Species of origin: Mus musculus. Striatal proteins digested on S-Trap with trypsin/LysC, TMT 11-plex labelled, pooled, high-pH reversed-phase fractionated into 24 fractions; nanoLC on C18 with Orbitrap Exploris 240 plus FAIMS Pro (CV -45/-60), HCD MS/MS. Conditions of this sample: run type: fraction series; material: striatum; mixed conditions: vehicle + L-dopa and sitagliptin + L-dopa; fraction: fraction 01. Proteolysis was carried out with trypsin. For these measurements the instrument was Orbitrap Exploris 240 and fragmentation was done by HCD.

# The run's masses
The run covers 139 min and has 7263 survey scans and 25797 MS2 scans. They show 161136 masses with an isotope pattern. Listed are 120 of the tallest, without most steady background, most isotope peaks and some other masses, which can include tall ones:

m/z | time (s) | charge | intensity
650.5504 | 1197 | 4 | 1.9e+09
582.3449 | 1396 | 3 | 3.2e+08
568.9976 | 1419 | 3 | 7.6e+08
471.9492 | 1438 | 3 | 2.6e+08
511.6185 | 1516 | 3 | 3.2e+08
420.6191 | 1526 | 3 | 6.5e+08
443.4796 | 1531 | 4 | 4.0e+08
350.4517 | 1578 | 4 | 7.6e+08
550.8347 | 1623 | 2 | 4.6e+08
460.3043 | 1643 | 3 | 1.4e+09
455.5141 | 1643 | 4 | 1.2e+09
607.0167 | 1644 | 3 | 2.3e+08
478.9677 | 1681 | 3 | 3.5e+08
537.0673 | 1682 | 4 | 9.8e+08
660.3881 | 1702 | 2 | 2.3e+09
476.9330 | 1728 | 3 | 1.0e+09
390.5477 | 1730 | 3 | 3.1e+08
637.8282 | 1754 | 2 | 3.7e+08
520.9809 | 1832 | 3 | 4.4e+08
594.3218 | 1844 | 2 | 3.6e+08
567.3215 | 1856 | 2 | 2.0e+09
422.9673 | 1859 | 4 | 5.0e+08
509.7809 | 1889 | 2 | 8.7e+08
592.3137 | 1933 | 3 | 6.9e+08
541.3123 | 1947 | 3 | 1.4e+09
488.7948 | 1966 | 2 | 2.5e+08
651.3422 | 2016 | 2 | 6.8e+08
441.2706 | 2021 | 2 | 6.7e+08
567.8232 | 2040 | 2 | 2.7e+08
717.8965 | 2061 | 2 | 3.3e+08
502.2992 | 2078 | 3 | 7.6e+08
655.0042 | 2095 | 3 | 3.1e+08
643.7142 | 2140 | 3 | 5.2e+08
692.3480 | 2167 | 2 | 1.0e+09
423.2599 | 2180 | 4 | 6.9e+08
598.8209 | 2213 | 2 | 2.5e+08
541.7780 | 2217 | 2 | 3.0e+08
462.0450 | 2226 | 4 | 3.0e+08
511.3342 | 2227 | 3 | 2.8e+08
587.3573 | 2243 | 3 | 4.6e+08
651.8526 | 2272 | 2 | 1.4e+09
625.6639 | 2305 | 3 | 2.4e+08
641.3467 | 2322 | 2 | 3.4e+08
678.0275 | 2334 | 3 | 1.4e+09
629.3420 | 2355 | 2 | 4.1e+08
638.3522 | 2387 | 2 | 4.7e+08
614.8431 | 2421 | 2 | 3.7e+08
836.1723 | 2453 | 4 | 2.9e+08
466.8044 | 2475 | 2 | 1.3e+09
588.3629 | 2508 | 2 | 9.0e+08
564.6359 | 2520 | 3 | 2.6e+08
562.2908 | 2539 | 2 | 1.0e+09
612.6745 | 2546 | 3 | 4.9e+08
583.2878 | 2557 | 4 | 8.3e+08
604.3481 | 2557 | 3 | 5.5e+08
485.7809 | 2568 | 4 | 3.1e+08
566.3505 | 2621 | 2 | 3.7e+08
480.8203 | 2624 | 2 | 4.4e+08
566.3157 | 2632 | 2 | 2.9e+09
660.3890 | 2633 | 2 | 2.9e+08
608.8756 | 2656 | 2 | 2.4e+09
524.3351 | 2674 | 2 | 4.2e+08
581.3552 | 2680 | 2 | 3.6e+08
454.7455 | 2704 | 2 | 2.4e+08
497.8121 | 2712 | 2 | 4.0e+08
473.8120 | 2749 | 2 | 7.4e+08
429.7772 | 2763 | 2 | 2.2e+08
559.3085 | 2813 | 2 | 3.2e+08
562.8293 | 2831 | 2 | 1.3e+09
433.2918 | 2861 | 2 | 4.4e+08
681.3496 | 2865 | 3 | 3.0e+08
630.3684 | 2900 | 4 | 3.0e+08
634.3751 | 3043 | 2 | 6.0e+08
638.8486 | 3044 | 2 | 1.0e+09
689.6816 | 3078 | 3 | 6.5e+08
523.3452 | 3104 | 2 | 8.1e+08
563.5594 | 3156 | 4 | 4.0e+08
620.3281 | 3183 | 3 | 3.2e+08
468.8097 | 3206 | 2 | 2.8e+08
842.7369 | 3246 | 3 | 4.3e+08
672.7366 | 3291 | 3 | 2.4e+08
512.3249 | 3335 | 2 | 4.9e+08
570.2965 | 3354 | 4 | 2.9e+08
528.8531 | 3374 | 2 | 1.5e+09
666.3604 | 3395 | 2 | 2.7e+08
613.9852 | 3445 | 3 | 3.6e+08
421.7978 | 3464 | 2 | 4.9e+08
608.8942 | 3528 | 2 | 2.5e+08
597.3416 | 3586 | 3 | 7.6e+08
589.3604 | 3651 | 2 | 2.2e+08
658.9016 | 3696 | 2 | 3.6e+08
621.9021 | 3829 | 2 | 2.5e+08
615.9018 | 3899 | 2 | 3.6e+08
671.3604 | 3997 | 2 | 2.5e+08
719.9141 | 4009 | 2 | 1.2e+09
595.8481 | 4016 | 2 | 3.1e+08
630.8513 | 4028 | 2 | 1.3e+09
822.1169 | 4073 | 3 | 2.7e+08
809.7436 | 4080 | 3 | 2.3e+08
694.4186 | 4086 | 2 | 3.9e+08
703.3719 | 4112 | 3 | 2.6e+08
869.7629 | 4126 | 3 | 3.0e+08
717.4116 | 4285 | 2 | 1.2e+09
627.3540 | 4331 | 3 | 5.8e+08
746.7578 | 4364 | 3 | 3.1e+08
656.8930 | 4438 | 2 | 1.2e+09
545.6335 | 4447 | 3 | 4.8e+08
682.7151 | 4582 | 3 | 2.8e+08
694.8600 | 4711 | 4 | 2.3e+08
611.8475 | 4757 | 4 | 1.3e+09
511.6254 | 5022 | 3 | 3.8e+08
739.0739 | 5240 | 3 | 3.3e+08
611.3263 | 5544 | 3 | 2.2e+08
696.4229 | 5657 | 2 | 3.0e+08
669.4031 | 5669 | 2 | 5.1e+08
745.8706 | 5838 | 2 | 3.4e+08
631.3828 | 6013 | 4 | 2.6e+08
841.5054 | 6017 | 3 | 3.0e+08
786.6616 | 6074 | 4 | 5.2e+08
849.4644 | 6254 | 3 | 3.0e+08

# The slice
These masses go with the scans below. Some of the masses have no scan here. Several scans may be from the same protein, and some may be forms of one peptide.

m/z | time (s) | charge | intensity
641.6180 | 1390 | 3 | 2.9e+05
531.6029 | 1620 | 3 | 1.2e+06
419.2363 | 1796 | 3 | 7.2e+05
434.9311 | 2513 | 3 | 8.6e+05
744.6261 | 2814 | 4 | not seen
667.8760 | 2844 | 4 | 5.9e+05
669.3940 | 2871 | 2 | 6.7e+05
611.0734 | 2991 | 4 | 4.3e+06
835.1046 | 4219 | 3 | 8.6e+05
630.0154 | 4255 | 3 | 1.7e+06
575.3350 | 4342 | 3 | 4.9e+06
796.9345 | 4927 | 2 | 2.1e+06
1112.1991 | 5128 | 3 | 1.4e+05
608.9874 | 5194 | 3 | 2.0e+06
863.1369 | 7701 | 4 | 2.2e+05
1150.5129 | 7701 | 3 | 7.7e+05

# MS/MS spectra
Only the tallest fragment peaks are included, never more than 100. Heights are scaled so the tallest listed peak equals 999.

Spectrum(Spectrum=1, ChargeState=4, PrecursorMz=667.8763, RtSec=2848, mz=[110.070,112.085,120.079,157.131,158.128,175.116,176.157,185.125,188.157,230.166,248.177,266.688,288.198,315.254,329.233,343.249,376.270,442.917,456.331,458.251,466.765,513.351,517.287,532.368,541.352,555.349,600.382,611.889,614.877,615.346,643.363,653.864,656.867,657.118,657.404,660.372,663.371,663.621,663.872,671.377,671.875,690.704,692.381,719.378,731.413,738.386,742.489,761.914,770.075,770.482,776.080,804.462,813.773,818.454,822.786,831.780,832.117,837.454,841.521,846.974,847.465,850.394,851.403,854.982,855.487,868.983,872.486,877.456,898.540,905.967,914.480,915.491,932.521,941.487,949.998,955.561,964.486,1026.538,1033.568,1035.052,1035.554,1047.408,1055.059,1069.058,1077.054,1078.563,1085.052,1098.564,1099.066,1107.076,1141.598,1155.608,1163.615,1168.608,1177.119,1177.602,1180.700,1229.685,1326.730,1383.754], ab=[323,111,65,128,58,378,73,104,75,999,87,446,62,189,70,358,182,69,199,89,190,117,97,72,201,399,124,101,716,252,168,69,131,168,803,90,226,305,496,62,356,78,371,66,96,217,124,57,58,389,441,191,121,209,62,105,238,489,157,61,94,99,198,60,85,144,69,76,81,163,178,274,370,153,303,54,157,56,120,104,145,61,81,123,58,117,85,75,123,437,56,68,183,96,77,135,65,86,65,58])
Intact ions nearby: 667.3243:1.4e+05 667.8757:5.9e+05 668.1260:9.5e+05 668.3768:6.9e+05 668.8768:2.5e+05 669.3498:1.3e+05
Annotated peaks: 175.116: y1 +R; 532.368: y2 +K[+229.1629]; 266.688: y2++; 932.521: y6; 466.765: y6++; 1033.568: y7 +T; 517.287: y7++; 1229.685: y9 +PV; 615.346: y9++; 1326.730: y10 +P; 663.872: y10++; 442.917: y10+++; 1383.754: y11 +G; 692.381: y11++; 914.480: y16++; 949.998: y17++ +A; 1035.052: y19++ +GL; 1078.563: y20++ +S; 719.378: y20+++; 1107.076: y21++ +G; 738.386: y21+++; 1163.615: y22++ +L; 776.080: y22+++; 343.249: b1 +[+229.1629]-L; 456.331: b2 +L; 513.351: b3 +G; 600.382: b4 +S; 657.404: b5 +G; 770.482: b6 +L; 841.521: b7 +A; 898.540: b8 +G; 955.561: b9 +G; 643.363: b12++ +SSR; 671.875: b13++ +G; 818.454: b16++ +PPV; 868.983: b17++ +T; 1069.058: b21++; 731.413: y4-NH3; 915.491: y6-NH3; 458.251: y6-NH3++; 761.914: y12-NH3++; 877.456: y15-NH3++; 905.967: y16-NH3++; 941.487: y17-NH3++; 1026.538: y19-NH3++; 1098.564: y21-NH3++; 315.254: a1; 742.489: a6; 663.371: precursor-H2O++++; 663.621: precursor-NH3++++; 157.131: int. LA-CO; 185.125: int. LA; 112.085: immonium R-NH3; 230.166: intact tag; 1035.554: y19++ isotope; 1099.066: y21-NH3++ isotope
First choice: [+229.1629]-LLGSGLAGGSSRGPPVTPSSEK[+229.1629]R
Certainty: high, 99%
Could also be: none found
From: CLIP-associating protein 1 (Clasp1, Q80TV8)

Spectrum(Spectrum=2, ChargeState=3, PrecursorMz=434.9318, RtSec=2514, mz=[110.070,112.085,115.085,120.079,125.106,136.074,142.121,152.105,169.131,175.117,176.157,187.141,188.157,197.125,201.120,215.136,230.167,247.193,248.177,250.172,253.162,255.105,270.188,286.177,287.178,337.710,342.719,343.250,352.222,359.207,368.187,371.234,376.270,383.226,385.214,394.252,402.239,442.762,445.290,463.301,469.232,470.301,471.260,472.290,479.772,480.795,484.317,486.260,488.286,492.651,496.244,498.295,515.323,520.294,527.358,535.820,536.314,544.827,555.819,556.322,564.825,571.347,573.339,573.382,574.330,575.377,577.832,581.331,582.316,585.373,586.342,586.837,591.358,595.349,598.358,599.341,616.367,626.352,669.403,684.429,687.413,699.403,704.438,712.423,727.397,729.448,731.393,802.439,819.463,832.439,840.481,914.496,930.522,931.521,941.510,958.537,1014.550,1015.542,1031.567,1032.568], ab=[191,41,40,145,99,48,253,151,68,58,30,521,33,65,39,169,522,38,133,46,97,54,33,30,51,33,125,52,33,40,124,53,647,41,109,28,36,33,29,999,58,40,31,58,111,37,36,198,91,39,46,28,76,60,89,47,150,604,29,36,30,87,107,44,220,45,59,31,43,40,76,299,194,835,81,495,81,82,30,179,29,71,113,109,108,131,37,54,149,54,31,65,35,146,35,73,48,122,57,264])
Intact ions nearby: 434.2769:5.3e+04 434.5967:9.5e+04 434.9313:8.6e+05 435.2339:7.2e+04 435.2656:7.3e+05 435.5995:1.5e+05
Annotated peaks: 376.270: y1 +K[+229.1629]; 463.301: y2 +S; 591.358: y3 +Q; 704.438: y4 +L; 819.463: y5 +D; 488.286: y6++ +R; 544.827: y7++ +L; 595.349: y8++ +T; 215.136: b2 +LT; 484.317: b4 +LR; 599.341: b5 +D; 712.423: b6 +L; 840.481: b7 +Q; 445.290: y2-H2O; 574.330: y3-NH3; 287.178: y3-H2O++; 687.413: y4-NH3; 802.439: y5-NH3; 958.537: y6-NH3; 479.772: y6-NH3++; 535.820: y7-H2O++; 536.314: y7-NH3++; 586.342: y8-H2O++; 586.837: y8-NH3++; 197.125: b2-H2O; 581.331: b5-H2O; 582.316: b5-NH3; 187.141: a2; 571.347: a5; 684.429: a6; 270.188: int. LR; 371.234: int. TLR; 385.214: int. LRD; 486.260: int. TLRD; 498.295: int. LRDL; 112.085: immonium R-NH3; 230.167: intact tag
First choice: LTLRDLQSK[+229.1629]
Certainty: high, 99%
Could also be: none found
From: ADP-ribosylation factor-binding protein GGA1 (Gga1, Q8R0H9)

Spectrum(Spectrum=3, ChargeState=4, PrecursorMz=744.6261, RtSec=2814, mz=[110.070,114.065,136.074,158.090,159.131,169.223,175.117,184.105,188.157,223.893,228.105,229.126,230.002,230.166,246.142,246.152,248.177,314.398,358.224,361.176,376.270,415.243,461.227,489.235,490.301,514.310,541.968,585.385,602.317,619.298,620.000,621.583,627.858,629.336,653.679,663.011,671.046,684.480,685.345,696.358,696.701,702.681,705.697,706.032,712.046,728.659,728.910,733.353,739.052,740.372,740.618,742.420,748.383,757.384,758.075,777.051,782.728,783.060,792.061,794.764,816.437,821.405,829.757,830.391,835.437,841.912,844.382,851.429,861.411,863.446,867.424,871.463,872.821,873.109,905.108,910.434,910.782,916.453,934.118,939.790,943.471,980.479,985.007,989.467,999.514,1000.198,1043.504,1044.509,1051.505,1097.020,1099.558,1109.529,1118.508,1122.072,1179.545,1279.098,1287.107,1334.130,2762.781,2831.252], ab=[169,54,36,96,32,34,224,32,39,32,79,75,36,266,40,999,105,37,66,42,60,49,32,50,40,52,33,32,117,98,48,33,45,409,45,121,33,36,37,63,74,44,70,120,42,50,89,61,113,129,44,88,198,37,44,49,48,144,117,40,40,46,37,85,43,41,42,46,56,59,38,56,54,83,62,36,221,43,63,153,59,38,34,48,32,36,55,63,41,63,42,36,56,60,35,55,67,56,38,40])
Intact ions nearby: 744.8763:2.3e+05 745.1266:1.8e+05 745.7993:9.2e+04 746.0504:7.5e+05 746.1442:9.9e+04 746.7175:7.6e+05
Annotated peaks: 175.117: y1 +R; 246.152: y2 +A; 361.176: y3 +D; 489.235: y4 +Q; 602.317: y5 +L; 733.353: y6 +M; 861.411: y7 +Q; 989.467: y8 +Q; 1118.508: y9 +E; 867.424: y12++ +K[+229.1629]EE; 783.060: y17+++; 821.405: y18+++ +D; 358.224: b1 +[+229.1629]-Q; 415.243: b2 +G; 514.310: b3 +V; 629.336: b4 +D; 742.420: b5 +L; 871.463: b6 +E; 999.514: b7 +Q; 620.000: b12+++; 663.011: b13+++ +E; 705.697: b14+++ +Q; 1122.072: b15++ +Q; 748.383: b15+++; 792.061: b16+++ +M; 829.757: b17+++ +L; 910.782: b19+++ +QD; 158.090: y1-NH3; 229.126: y2-NH3; 844.382: y7-NH3; 980.479: y14-NH3++; 1044.509: y15-NH3++; 985.007: b13-H2O++; 740.372: precursor-NH3++++; 230.166: intact tag; 706.032: b14+++ isotope; 740.618: precursor-NH3++++ isotope
First choice: [+229.1629]-QGVDLEQSRK[+229.1629]EEEQQMLQDAR
Certainty: high, 99%
Could also be: none found
From: Protein phosphatase 1 regulatory subunit 12B (Ppp1r12b, Q8BG95)

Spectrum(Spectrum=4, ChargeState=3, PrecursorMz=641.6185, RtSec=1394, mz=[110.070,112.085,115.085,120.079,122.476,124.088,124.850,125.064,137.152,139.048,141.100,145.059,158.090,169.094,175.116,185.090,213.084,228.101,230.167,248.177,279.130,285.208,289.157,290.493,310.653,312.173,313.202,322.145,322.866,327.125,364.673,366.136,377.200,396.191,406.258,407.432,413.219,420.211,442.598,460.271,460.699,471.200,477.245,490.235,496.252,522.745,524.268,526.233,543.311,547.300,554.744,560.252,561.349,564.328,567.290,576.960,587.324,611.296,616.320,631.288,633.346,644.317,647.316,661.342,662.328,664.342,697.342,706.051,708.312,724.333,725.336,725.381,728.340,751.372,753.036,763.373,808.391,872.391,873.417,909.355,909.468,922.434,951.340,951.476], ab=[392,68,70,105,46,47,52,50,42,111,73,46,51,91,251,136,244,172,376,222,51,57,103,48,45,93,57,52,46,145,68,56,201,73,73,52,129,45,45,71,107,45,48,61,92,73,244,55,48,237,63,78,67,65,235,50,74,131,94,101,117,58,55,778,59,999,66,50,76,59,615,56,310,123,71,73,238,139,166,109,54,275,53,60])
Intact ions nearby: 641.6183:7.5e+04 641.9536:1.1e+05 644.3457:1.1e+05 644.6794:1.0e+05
Annotated peaks: 175.116: y1 +R; 312.173: y2 +H; 413.219: y3 +T; 560.252: y4 +M[+15.9949]; 631.288: y5 +A; 728.340: y6 +P; 364.673: y6++; 872.391: y8 +GS; 377.200: b1 +[+229.1629]-M[+15.9949]; 524.268: b2 +F; 611.296: b3 +S; 725.336: b4 +N; 158.090: y1-NH3; 396.191: y3-NH3; 496.252: y4-CH4SO; 567.290: y5-CH4SO; 664.342: y6-CH4SO; 751.372: y7-CH4SO; 808.391: y8-CH4SO; 922.434: y9-CH4SO; 460.271: b2-CH4SO; 547.300: b3-CH4SO; 661.342: b4-CH4SO; 708.312: b4-NH3; 873.417: b6-CH4SO; 697.342: a4; 327.125: int. NPD; 110.070: immonium H; 112.085: immonium R-NH3; 120.079: immonium F; 230.167: intact tag
First choice: [+229.1629]-M[+15.9949]FSNPDNGSPAM[+15.9949]THR
Certainty: high, 99%
Could also be: none found
From: Electrogenic sodium bicarbonate cotransporter 1 (Slc4a4, O88343)

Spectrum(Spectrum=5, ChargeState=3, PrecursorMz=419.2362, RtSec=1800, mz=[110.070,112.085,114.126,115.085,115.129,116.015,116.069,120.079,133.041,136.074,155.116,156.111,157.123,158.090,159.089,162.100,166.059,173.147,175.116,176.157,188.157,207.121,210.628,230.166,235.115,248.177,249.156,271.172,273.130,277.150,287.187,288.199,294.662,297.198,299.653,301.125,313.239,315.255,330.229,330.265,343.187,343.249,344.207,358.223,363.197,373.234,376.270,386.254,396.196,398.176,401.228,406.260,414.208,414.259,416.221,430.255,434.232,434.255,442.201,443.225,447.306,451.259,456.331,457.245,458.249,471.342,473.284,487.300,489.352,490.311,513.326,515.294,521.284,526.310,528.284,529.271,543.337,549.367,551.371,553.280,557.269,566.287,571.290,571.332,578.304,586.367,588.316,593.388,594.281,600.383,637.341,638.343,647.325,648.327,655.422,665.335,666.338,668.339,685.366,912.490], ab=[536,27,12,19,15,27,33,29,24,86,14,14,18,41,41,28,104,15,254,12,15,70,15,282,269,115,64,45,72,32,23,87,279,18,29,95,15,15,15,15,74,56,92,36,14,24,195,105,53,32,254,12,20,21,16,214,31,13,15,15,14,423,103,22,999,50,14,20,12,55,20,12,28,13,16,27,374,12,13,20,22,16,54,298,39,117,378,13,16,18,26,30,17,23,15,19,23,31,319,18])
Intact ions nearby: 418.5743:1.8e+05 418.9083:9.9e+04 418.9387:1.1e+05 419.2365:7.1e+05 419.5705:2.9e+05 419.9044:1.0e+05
Annotated peaks: 175.116: y1 +R; 288.199: y2 +L; 451.259: y3 +Y; 588.316: y4 +H; 294.662: y4++; 685.366: y5 +P; 343.187: y5++; 912.490: y8 +GGI; 344.207: b1 +[+229.1629]-N; 401.228: b2 +G; 458.249: b3 +G; 571.332: b4 +I; 158.090: y1-NH3; 271.172: y2-NH3; 434.232: y3-NH3; 571.290: y4-NH3; 668.339: y5-NH3; 373.234: a2; 430.255: a3; 543.337: a4; 207.121: int. PH-CO; 235.115: int. PH; 249.156: int. YL-CO; 273.130: int. HY-CO; 277.150: int. YL; 301.125: int. HY; 398.176: int. PHY; 414.208: int. HYL; 110.070: immonium H; 112.085: immonium R-NH3; 136.074: immonium Y; 230.166: intact tag
First choice: [+229.1629]-NGGIPHYLR
Certainty: high, 99%
Could also be: none found
From: CLIP-associating protein 1 (Clasp1, Q80TV8)

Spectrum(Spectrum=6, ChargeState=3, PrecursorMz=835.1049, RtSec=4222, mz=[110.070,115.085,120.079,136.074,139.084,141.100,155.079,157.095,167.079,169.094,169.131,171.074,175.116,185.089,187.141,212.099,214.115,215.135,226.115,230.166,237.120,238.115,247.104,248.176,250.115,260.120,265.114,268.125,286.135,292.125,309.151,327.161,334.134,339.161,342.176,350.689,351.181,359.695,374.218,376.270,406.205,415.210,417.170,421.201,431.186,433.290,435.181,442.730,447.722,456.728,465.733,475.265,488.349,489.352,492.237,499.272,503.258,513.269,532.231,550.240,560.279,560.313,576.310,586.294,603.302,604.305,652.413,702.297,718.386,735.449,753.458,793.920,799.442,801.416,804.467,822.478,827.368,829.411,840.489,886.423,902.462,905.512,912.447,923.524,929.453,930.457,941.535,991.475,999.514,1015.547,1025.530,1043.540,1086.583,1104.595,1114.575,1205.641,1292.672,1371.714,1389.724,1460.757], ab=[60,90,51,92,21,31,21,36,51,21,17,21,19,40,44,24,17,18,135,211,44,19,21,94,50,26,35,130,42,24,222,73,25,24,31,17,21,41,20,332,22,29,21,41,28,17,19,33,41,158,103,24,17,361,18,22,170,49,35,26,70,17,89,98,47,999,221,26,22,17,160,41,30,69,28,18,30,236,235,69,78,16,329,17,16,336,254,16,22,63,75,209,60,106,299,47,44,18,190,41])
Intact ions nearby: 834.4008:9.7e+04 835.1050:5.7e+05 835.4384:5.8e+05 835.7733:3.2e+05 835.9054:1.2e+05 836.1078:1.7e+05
Annotated peaks: 376.270: y1 +K[+229.1629]; 489.352: y2 +L; 652.413: y3 +Y; 753.458: y4 +T; 840.489: y5 +S; 941.535: y6 +T; 1104.595: y7 +Y; 1205.641: y8 +T; 1292.672: y9 +S; 1389.724: y10 +P; 1460.757: y11 +A; 374.218: b2 +[+229.1629]-GS; 503.258: b3 +E; 604.305: b4 +T; 829.411: b6 +PQ; 930.457: b7 +T; 1043.540: b8 +I; 1114.575: b9 +A; 735.449: y4-H2O; 822.478: y5-H2O; 923.524: y6-H2O; 1086.583: y7-H2O; 1371.714: y10-H2O; 586.294: b4-H2O; 912.447: b7-H2O; 1025.530: b8-H2O; 475.265: a3; 576.310: a4; 801.416: a6; 902.462: a7; 1015.547: a8; 141.100: int. AP-CO; 157.095: int. PS-CO; 167.079: int. PS-H2O; 169.094: int. AP; 185.089: int. PS; 187.141: int. TI-CO; 215.135: int. TI; 226.115: int. PQ; 237.120: int. TY-CO; 247.104: int. TY-H2O; 265.114: int. TY; 268.125: int. PST-H2O; 286.135: int. PST; 309.151: int. TPQ-H2O; 327.161: int. TPQ; 550.240: int. PSTYT; 136.074: immonium Y; 230.166: intact tag
First choice: [+229.1629]-GSETPQTIAPSTYTSTYLK[+229.1629]
Certainty: high, 99%
Could also be: none found
From: Protein phosphatase 1 regulatory subunit 12B (Ppp1r12b, Q8BG95)

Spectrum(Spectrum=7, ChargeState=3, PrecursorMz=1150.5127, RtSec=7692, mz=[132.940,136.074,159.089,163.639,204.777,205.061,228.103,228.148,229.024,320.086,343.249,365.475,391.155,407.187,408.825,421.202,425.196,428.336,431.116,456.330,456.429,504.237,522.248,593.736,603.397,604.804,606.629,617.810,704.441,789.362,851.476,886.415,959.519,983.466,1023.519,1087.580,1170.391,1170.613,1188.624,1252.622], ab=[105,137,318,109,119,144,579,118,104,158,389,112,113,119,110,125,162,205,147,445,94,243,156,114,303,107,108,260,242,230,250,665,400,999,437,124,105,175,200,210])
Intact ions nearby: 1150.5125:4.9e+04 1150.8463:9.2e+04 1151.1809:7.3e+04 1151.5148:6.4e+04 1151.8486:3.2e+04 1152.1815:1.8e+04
Annotated peaks: 789.362: y7; 886.415: y8 +P; 983.466: y9 +P; 343.249: b1 +[+229.1629]-L; 456.330: b2 +I; 603.397: b3 +F; 704.441: b4 +T; 851.476: b5 +M[+15.9949]; 1023.519: b7 +GD; 1252.622: b9 +QT; 959.519: b7-CH4SO; 1087.580: b8-CH4SO; 1188.624: b9-CH4SO; 428.336: a2; 205.061: int. M[+15.9949]G; 320.086: int. M[+15.9949]GD; 391.155: int. DQF; 421.202: int. PPPE; 425.196: int. PPET; 522.248: int. PPPET; 136.074: immonium Y; 159.089: immonium W
First choice: [+229.1629]-LIFTM[+15.9949]GDQTYNEM[+15.9949]GDVDQFPPPETWGSL
Certainty: fairly high, 90%
Could also be: none found
From: ADP-ribosylation factor-binding protein GGA1 (Gga1, Q8R0H9)

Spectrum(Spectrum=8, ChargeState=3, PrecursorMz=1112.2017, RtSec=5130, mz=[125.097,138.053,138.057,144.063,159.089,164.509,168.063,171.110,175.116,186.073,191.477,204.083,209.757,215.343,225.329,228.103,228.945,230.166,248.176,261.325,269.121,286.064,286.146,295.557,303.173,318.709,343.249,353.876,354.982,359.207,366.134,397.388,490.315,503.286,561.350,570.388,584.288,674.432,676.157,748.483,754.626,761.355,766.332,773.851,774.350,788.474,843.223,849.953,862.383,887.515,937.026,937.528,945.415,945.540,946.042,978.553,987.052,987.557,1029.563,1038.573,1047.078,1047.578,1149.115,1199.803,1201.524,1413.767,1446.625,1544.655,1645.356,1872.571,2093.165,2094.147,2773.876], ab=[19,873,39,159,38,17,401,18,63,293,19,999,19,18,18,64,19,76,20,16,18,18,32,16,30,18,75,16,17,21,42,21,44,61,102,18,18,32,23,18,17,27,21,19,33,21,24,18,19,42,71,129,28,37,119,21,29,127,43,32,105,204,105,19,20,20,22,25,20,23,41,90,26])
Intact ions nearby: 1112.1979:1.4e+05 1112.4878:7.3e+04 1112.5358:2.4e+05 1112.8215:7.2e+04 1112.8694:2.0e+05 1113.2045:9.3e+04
Annotated peaks: 175.116: y1 +R; 303.173: y2 +Q; 503.286: y4 +TV; 887.515: y8; 343.249: b1 +[+229.1629]-L; 490.315: b2 +F; 561.350: b3 +A; 674.432: b4 +L; 788.474: b5 +N; 286.146: y2-NH3; 138.053: oxonium HexNAc fragment; 144.063: oxonium HexNAc fragment; 168.063: oxonium HexNAc-2H2O; 186.073: oxonium HexNAc-H2O; 204.083: oxonium HexNAc; 366.134: oxonium HexHexNAc; 945.540: Y0++; 1047.078: Y1++; 2093.165: Y1; 171.110: int. GL; 230.166: intact tag; 1047.578: Y1++ isotope
First choice: [+229.1629]-LFALNNTTGLITVQR, glycosylated (about 1444 Da of glycan, composition uncertain)
Certainty: fairly high, 90%
Could also be: none found
From: Protocadherin 9 (Pcdh9, F8VPK8)

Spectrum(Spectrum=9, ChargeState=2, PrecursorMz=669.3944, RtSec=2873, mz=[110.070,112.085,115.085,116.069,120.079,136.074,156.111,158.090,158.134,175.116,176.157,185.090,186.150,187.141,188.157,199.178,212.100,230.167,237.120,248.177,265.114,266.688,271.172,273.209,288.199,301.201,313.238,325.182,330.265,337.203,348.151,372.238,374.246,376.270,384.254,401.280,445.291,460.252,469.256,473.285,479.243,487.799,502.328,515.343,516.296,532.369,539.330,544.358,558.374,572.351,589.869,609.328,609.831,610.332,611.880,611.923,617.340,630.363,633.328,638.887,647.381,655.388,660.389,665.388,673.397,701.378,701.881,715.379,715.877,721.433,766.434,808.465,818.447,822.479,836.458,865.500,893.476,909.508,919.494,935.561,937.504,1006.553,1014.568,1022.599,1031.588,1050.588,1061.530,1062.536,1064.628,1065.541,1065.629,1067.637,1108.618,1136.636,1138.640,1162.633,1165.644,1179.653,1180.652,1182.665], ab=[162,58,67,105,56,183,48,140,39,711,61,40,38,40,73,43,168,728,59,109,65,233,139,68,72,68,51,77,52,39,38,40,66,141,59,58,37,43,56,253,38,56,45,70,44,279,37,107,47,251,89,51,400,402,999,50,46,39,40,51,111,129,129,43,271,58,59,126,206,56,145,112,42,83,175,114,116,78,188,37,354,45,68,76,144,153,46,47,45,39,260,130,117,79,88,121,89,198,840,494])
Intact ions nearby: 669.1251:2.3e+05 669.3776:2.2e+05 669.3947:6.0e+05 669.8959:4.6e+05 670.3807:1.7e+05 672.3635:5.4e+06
Annotated peaks: 175.116: y1 +R; 288.199: y2 +L; 401.280: y3 +L; 502.328: y4 +T; 665.388: y5 +Y; 766.434: y6 +T; 865.500: y7 +V; 611.880: y8++ +K[+229.1629]; 473.285: b2 +DK[+229.1629]; 572.351: b3 +V; 673.397: b4 +T; 337.203: b4++; 836.458: b5 +Y; 937.504: b6 +T; 469.256: b6++; 1050.588: b7 +L; 158.090: y1-NH3; 271.172: y2-NH3; 384.254: y3-NH3; 647.381: y5-H2O; 655.388: b4-H2O; 818.447: b5-H2O; 919.494: b6-H2O; 460.252: b6-H2O++; 445.291: a2; 544.358: a3; 808.465: a5; 909.508: a6; 1022.599: a7; 660.389: precursor-H2O++; 479.243: int. TYTL; 558.374: int. K[+229.1629]VT; 721.433: int. K[+229.1629]VTY; 112.085: immonium R-NH3; 136.074: immonium Y; 230.167: intact tag
First choice: DK[+229.1629]VTYTLLR
Certainty: high, 99%
Could also be: none found
From: Electrogenic sodium bicarbonate cotransporter 1 (Slc4a4, O88343)

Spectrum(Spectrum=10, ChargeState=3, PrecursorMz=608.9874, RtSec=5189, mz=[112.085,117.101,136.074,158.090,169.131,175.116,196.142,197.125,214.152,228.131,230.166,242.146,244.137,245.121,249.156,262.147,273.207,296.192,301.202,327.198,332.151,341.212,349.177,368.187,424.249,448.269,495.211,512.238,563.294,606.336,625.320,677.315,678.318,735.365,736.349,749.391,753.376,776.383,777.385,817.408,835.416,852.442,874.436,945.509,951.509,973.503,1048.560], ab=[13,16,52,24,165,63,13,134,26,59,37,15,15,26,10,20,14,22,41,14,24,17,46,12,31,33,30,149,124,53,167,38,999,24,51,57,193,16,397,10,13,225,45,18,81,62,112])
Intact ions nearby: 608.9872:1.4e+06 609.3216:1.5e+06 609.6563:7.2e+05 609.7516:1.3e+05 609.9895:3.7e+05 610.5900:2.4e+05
Annotated peaks: 175.116: y1 +R; 262.147: y2 +S; 349.177: y3 +S; 512.238: y4 +Y; 625.320: y5 +I; 753.376: y6 +Q; 852.442: y7 +V; 951.509: y8 +V; 1048.560: y9 +P; 301.202: b1 +[+229.1629]-A; 448.269: b2 +F; 563.294: b3 +D; 678.318: b4 +D; 777.385: b5 +V; 874.436: b6 +P; 973.503: b7 +V; 158.090: y1-NH3; 244.137: y2-H2O; 245.121: y2-NH3; 332.151: y3-NH3; 495.211: y4-NH3; 735.365: y6-H2O; 736.349: y6-NH3; 368.187: y6-H2O++; 835.416: y7-NH3; 273.207: a1; 749.391: a5; 945.509: a7; 169.131: int. VP-CO; 197.125: int. VP; 214.152: int. QI-CO; 228.131: int. VQ; 242.146: int. QI; 296.192: int. VPV; 327.198: int. VVQ; 341.212: int. VQI; 424.249: int. PVVQ; 112.085: immonium R-NH3; 136.074: immonium Y; 230.166: intact tag
First choice: [+229.1629]-AFDDVPVVQIYSSR
Certainty: high, 99%
Could also be: none found
From: CLIP-associating protein 1 (Clasp1, Q80TV8)

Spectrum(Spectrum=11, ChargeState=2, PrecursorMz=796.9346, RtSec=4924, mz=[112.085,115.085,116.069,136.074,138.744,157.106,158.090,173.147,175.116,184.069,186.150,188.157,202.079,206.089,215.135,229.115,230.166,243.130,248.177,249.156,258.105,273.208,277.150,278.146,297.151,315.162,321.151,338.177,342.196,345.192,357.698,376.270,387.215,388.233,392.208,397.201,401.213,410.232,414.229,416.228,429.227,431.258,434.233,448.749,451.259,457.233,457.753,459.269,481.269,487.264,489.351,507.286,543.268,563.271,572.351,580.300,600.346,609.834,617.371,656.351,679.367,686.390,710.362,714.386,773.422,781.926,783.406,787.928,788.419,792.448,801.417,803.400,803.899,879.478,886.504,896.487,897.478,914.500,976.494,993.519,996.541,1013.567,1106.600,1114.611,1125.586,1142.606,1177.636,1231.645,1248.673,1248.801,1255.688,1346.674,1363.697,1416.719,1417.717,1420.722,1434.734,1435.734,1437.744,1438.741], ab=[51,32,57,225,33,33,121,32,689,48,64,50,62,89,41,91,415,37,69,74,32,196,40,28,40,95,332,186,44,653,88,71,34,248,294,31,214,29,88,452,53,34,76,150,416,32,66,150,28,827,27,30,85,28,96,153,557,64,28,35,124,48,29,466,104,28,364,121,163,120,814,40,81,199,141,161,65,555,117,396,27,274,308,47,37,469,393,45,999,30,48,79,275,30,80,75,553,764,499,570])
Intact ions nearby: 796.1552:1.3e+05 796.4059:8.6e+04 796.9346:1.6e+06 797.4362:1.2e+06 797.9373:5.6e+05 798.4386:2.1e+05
Annotated peaks: 175.116: y1 +R; 338.177: y2 +Y; 451.259: y3 +I; 580.300: y4 +E; 679.367: y5 +V; 792.448: y6 +L; 879.478: y7 +S; 993.519: y8 +N; 1106.600: y9 +I; 1177.636: y10 +A; 1248.673: y11 +A; 345.192: b1 +[+229.1629]-D; 416.228: b2 +A; 487.264: b3 +A; 600.346: b4 +I; 714.386: b5 +N; 801.417: b6 +S; 914.500: b7 +L; 1013.567: b8 +V; 1142.606: b9 +E; 1255.688: b10 +I; 157.106: y1-H2O; 158.090: y1-NH3; 321.151: y2-NH3; 434.233: y3-NH3; 563.271: y4-NH3; 976.494: y8-NH3; 1231.645: y11-NH3; 783.406: b6-H2O; 896.487: b7-H2O; 897.478: b7-NH3; 996.541: b8-NH3; 1125.586: b9-NH3; 388.233: a2; 459.269: a3; 572.351: a4; 686.390: a5; 773.422: a6; 886.504: a7; 1114.611: a9; 787.928: precursor-H2O++; 788.419: precursor-NH3++; 184.069: int. NS-H2O; 202.079: int. NS; 215.135: int. EI-CO; 229.115: int. VE; 243.130: int. EI; 249.156: int. IY-CO; 277.150: int. IY; 297.151: int. INS-H2O; 315.162: int. INS; 342.196: int. LVE; 414.229: int. NSLV; 429.227: int. SLVE; 112.085: immonium R-NH3; 136.074: immonium Y; 230.166: intact tag
First choice: [+229.1629]-DAAINSLVEIYR
Certainty: high, 99%
Could also be: none found
From: CLIP-associating protein 1 (Clasp1, Q80TV8)

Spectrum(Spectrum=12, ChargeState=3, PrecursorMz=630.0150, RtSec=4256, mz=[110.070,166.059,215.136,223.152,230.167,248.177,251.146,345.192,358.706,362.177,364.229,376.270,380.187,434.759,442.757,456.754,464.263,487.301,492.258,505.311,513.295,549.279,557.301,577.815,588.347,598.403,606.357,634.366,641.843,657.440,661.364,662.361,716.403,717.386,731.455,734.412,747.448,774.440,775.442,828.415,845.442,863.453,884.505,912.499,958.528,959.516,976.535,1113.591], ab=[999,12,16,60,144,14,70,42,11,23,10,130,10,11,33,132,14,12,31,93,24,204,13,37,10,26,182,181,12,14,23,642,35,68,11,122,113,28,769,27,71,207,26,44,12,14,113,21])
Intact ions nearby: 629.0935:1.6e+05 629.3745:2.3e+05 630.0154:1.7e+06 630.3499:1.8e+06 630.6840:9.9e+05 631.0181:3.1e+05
Annotated peaks: 376.270: y1 +K[+229.1629]; 505.311: y2 +E; 606.357: y3 +T; 734.412: y4 +Q; 863.453: y5 +E; 976.535: y6 +L; 1113.591: y7 +H; 557.301: y7++; 345.192: b1 +[+229.1629]-D; 492.258: b2 +F; 549.279: b3 +G; 662.361: b4 +L; 775.442: b5 +L; 912.499: b6 +H; 456.754: b6++; 513.295: b7++ +L; 577.815: b8++ +E; 641.843: b9++ +Q; 487.301: y2-H2O; 588.347: y3-H2O; 716.403: y4-H2O; 717.386: y4-NH3; 358.706: y4-H2O++; 845.442: y5-H2O; 958.528: y6-H2O; 959.516: y6-NH3; 464.263: a2; 634.366: a4; 747.448: a5; 884.505: a6; 223.152: int. LH-CO; 251.146: int. LH; 362.177: int. HLE-H2O; 364.229: int. LLH; 380.187: int. HLE; 110.070: immonium H; 230.167: intact tag
First choice: [+229.1629]-DFGLLHLEQTEK[+229.1629]
Certainty: high, 99%
Could also be: none found
From: E3 ubiquitin-protein ligase DZIP3 (Dzip3, Q7TPV2)

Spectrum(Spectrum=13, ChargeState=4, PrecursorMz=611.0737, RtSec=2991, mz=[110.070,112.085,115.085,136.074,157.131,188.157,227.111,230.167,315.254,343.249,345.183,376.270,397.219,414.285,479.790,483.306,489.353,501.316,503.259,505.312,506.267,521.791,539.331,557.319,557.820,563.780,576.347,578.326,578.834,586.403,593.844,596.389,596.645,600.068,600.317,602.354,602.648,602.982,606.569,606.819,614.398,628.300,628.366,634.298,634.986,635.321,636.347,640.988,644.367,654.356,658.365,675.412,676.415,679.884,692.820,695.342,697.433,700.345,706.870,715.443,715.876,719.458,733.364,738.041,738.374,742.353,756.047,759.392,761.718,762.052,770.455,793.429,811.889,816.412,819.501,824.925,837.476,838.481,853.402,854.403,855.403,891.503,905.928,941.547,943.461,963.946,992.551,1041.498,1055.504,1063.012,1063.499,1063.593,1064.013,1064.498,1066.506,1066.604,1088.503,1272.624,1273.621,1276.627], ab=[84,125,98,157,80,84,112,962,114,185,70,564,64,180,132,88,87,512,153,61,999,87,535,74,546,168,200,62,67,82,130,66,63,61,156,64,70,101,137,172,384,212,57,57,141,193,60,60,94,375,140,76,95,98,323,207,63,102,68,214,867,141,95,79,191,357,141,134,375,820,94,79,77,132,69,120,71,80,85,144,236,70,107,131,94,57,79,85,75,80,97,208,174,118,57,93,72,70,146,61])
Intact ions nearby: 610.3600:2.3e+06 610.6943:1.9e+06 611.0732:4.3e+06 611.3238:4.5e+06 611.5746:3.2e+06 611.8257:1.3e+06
Annotated peaks: 376.270: y1 +K[+229.1629]; 539.331: y2 +Y; 654.356: y3 +D; 506.267: y6++ +SNR; 563.780: y7++ +D; 628.300: y8++ +E; 692.820: y9++ +E; 742.353: y10++ +V; 700.345: y16+++; 343.249: b1 +[+229.1629]-L; 414.285: b2 +A; 501.316: b3 +S; 614.398: b4 +L; 715.443: b5 +T; 479.790: b7++ +SR; 593.844: b9++ +VE; 658.365: b10++ +E; 715.876: b11++ +D; 759.392: b12++ +S; 816.412: b13++ +N; 596.645: b14+++ +R; 634.986: b15+++ +D; 636.347: y3-H2O; 793.429: y4-NH3; 397.219: y4-NH3++; 811.889: y11-NH3++; 855.403: y12-NH3++; 905.928: y13-NH3++; 1041.498: y16-NH3++; 483.306: b3-H2O; 596.389: b4-H2O; 697.433: b5-H2O; 941.547: b7-NH3; 706.870: b11-H2O++; 943.461: b15-NH3++; 315.254: a1; 586.403: a4; 606.569: precursor-H2O++++; 606.819: precursor-NH3++++; 345.183: int. TSR; 112.085: immonium R-NH3; 136.074: immonium Y; 230.167: intact tag; 635.321: b15+++ isotope
First choice: [+229.1629]-LASLTSRVEEDSNRDYK[+229.1629]
Certainty: high, 99%
Could also be: none found
From: Protein phosphatase 1 regulatory subunit 12B (Ppp1r12b, Q8BG95)

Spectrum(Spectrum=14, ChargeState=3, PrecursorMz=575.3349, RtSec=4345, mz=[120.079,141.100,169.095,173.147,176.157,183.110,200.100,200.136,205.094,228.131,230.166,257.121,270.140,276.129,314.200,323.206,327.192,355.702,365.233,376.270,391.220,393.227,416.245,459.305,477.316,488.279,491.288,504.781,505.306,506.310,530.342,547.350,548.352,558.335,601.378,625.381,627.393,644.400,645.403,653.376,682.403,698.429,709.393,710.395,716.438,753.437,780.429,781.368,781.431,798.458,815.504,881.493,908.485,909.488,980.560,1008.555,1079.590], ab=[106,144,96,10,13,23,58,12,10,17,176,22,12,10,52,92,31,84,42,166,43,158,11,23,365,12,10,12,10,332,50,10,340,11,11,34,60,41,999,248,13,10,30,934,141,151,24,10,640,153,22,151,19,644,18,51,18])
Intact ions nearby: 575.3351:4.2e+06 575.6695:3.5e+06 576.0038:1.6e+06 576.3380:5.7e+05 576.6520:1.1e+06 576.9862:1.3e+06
Annotated peaks: 376.270: y1 +K[+229.1629]; 477.316: y2 +T; 548.352: y3 +A; 645.403: y4 +P; 323.206: y4++; 716.438: y5 +A; 815.504: y6 +V; 393.227: b1 +[+229.1629]-Y; 506.310: b2 +I; 653.376: b3 +F; 710.395: b4 +G; 781.431: b5 +A; 909.488: b6 +Q; 1008.555: b7 +V; 1079.590: b8 +A; 459.305: y2-H2O; 530.342: y3-H2O; 627.393: y4-H2O; 314.200: y4-H2O++; 698.429: y5-H2O; 365.233: a1; 625.381: a3; 682.403: a4; 753.437: a5; 881.493: a6; 980.560: a7; 141.100: int. AP-CO; 169.095: int. AP; 200.100: int. AQ; 200.136: int. QV-CO; 205.094: int. FG; 228.131: int. QV; 257.121: int. GAQ; 270.140: int. PAT; 276.129: int. FGA; 120.079: immonium F; 230.166: intact tag
First choice: [+229.1629]-YIFGAQVAPATK[+229.1629]
Certainty: high, 99%
Could also be: none found
From: Protocadherin 9 (Pcdh9, F8VPK8)

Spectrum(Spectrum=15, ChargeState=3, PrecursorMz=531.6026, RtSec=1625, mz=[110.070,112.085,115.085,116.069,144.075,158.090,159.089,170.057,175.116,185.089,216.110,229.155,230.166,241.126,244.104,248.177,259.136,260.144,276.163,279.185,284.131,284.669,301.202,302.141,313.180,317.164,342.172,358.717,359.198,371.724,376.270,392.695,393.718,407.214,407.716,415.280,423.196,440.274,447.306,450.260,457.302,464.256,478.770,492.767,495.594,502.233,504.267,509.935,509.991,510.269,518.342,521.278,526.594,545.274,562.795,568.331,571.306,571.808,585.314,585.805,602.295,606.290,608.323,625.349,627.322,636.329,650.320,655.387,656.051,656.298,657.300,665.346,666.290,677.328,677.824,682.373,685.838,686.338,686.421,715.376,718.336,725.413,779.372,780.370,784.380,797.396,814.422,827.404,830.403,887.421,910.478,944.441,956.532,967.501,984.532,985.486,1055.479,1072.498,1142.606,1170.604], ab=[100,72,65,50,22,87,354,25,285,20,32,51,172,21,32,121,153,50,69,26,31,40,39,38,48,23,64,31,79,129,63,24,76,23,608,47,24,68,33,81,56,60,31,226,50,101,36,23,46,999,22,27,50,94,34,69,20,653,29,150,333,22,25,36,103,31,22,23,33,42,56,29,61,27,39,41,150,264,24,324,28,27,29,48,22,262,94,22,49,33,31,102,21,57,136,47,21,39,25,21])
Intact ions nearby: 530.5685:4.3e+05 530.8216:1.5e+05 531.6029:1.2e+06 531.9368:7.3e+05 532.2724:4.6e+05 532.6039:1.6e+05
Annotated peaks: 175.116: y1 +R; 276.163: y2 +T; 423.196: y3 +M[+15.9949]; 666.290: y5 +GW; 779.372: y6 +L; 301.202: b1 +[+229.1629]-A; 457.302: b2 +R; 229.155: b2++; 814.422: b6; 407.716: b6++; 464.256: b7++ +L; 984.532: b8 +G; 492.767: b8++; 1170.604: b9 +W; 585.805: b9++; 158.090: y1-NH3; 259.136: y2-NH3; 359.198: y3-CH4SO; 545.274: y4-CH4SO; 602.295: y5-CH4SO; 715.376: y6-CH4SO; 830.403: y7-CH4SO; 887.421: y8-CH4SO; 944.441: y9-CH4SO; 1072.498: y10-CH4SO; 440.274: b2-NH3; 568.331: b3-NH3; 284.669: b3-NH3++; 625.349: b4-NH3; 313.180: b4-NH3++; 682.373: b5-NH3; 797.396: b6-NH3; 910.478: b7-NH3; 967.501: b8-NH3; 650.320: b10-H2O++; 956.532: a8; 1142.606: a9; 510.269: precursor-CH4SO+++; 112.085: immonium R-NH3; 159.089: immonium W; 230.166: intact tag
First choice: [+229.1629]-ARQGGDLGWM[+15.9949]TR
Certainty: high, 99%
Could also be: none found
From: Peptidyl-prolyl cis-trans isomerase NIMA-interacting 4 (Pin4, Q9CWW6)

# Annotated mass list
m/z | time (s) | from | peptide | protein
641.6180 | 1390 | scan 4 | [+229.1629]-M[+15.9949]FSNPDNGSPAM[+15.9949]THR | Slc4a4
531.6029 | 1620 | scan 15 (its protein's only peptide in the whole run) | [+229.1629]-ARQGGDLGWM[+15.9949]TR | Pin4 (rests on one peptide)
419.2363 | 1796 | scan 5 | [+229.1629]-NGGIPHYLR | Clasp1
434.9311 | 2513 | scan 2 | LTLRDLQSK[+229.1629] | Gga1
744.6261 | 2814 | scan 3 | [+229.1629]-QGVDLEQSRK[+229.1629]EEEQQMLQDAR | Ppp1r12b
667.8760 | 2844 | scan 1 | [+229.1629]-LLGSGLAGGSSRGPPVTPSSEK[+229.1629]R | Clasp1
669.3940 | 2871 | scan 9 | DK[+229.1629]VTYTLLR | Slc4a4
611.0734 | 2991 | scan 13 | [+229.1629]-LASLTSRVEEDSNRDYK[+229.1629] | Ppp1r12b
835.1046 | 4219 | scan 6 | [+229.1629]-GSETPQTIAPSTYTSTYLK[+229.1629] | Ppp1r12b
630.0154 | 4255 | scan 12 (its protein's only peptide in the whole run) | [+229.1629]-DFGLLHLEQTEK[+229.1629] | Dzip3 (rests on one peptide)
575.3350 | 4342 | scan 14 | [+229.1629]-YIFGAQVAPATK[+229.1629] | Pcdh9
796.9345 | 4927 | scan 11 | [+229.1629]-DAAINSLVEIYR | Clasp1
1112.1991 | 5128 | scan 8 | [+229.1629]-LFALNNTTGLITVQR with an N-glycan of about 1444 Da, composition not settled | Pcdh9
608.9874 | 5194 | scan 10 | [+229.1629]-AFDDVPVVQIYSSR | Clasp1
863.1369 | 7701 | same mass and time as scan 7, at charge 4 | [+229.1629]-LIFTM[+15.9949]GDQTYNEM[+15.9949]GDVDQFPPPETWGSL | Gga1
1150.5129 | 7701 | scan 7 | [+229.1629]-LIFTM[+15.9949]GDQTYNEM[+15.9949]GDVDQFPPPETWGSL | Gga1

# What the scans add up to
- Scans 1, 5, 10 and 11: 4 peptides of CLIP-associating protein 1 (Clasp1, Q80TV8). These scans cover residues 185-196, 305-318, 692-714 and 841-849 of its 1535 residues.
- Scans 2 and 7: 2 peptides of ADP-ribosylation factor-binding protein GGA1 (Gga1, Q8R0H9). These scans cover residues 452-460 and 608-635 of its 635 residues.
- Scans 3, 6 and 13: 3 peptides of Protein phosphatase 1 regulatory subunit 12B (Ppp1r12b, Q8BG95). These scans cover residues 180-200, 536-554 and 861-877 of its 976 residues.
- Scans 4 and 9: 2 peptides of Electrogenic sodium bicarbonate cotransporter 1 (Slc4a4, O88343). These scans cover residues 202-210 and 237-251 of its 1079 residues.
- Scans 8 and 14: 2 peptides of Protocadherin 9 (Pcdh9, F8VPK8). These scans cover residues 289-300 and 302-316 of its 1237 residues.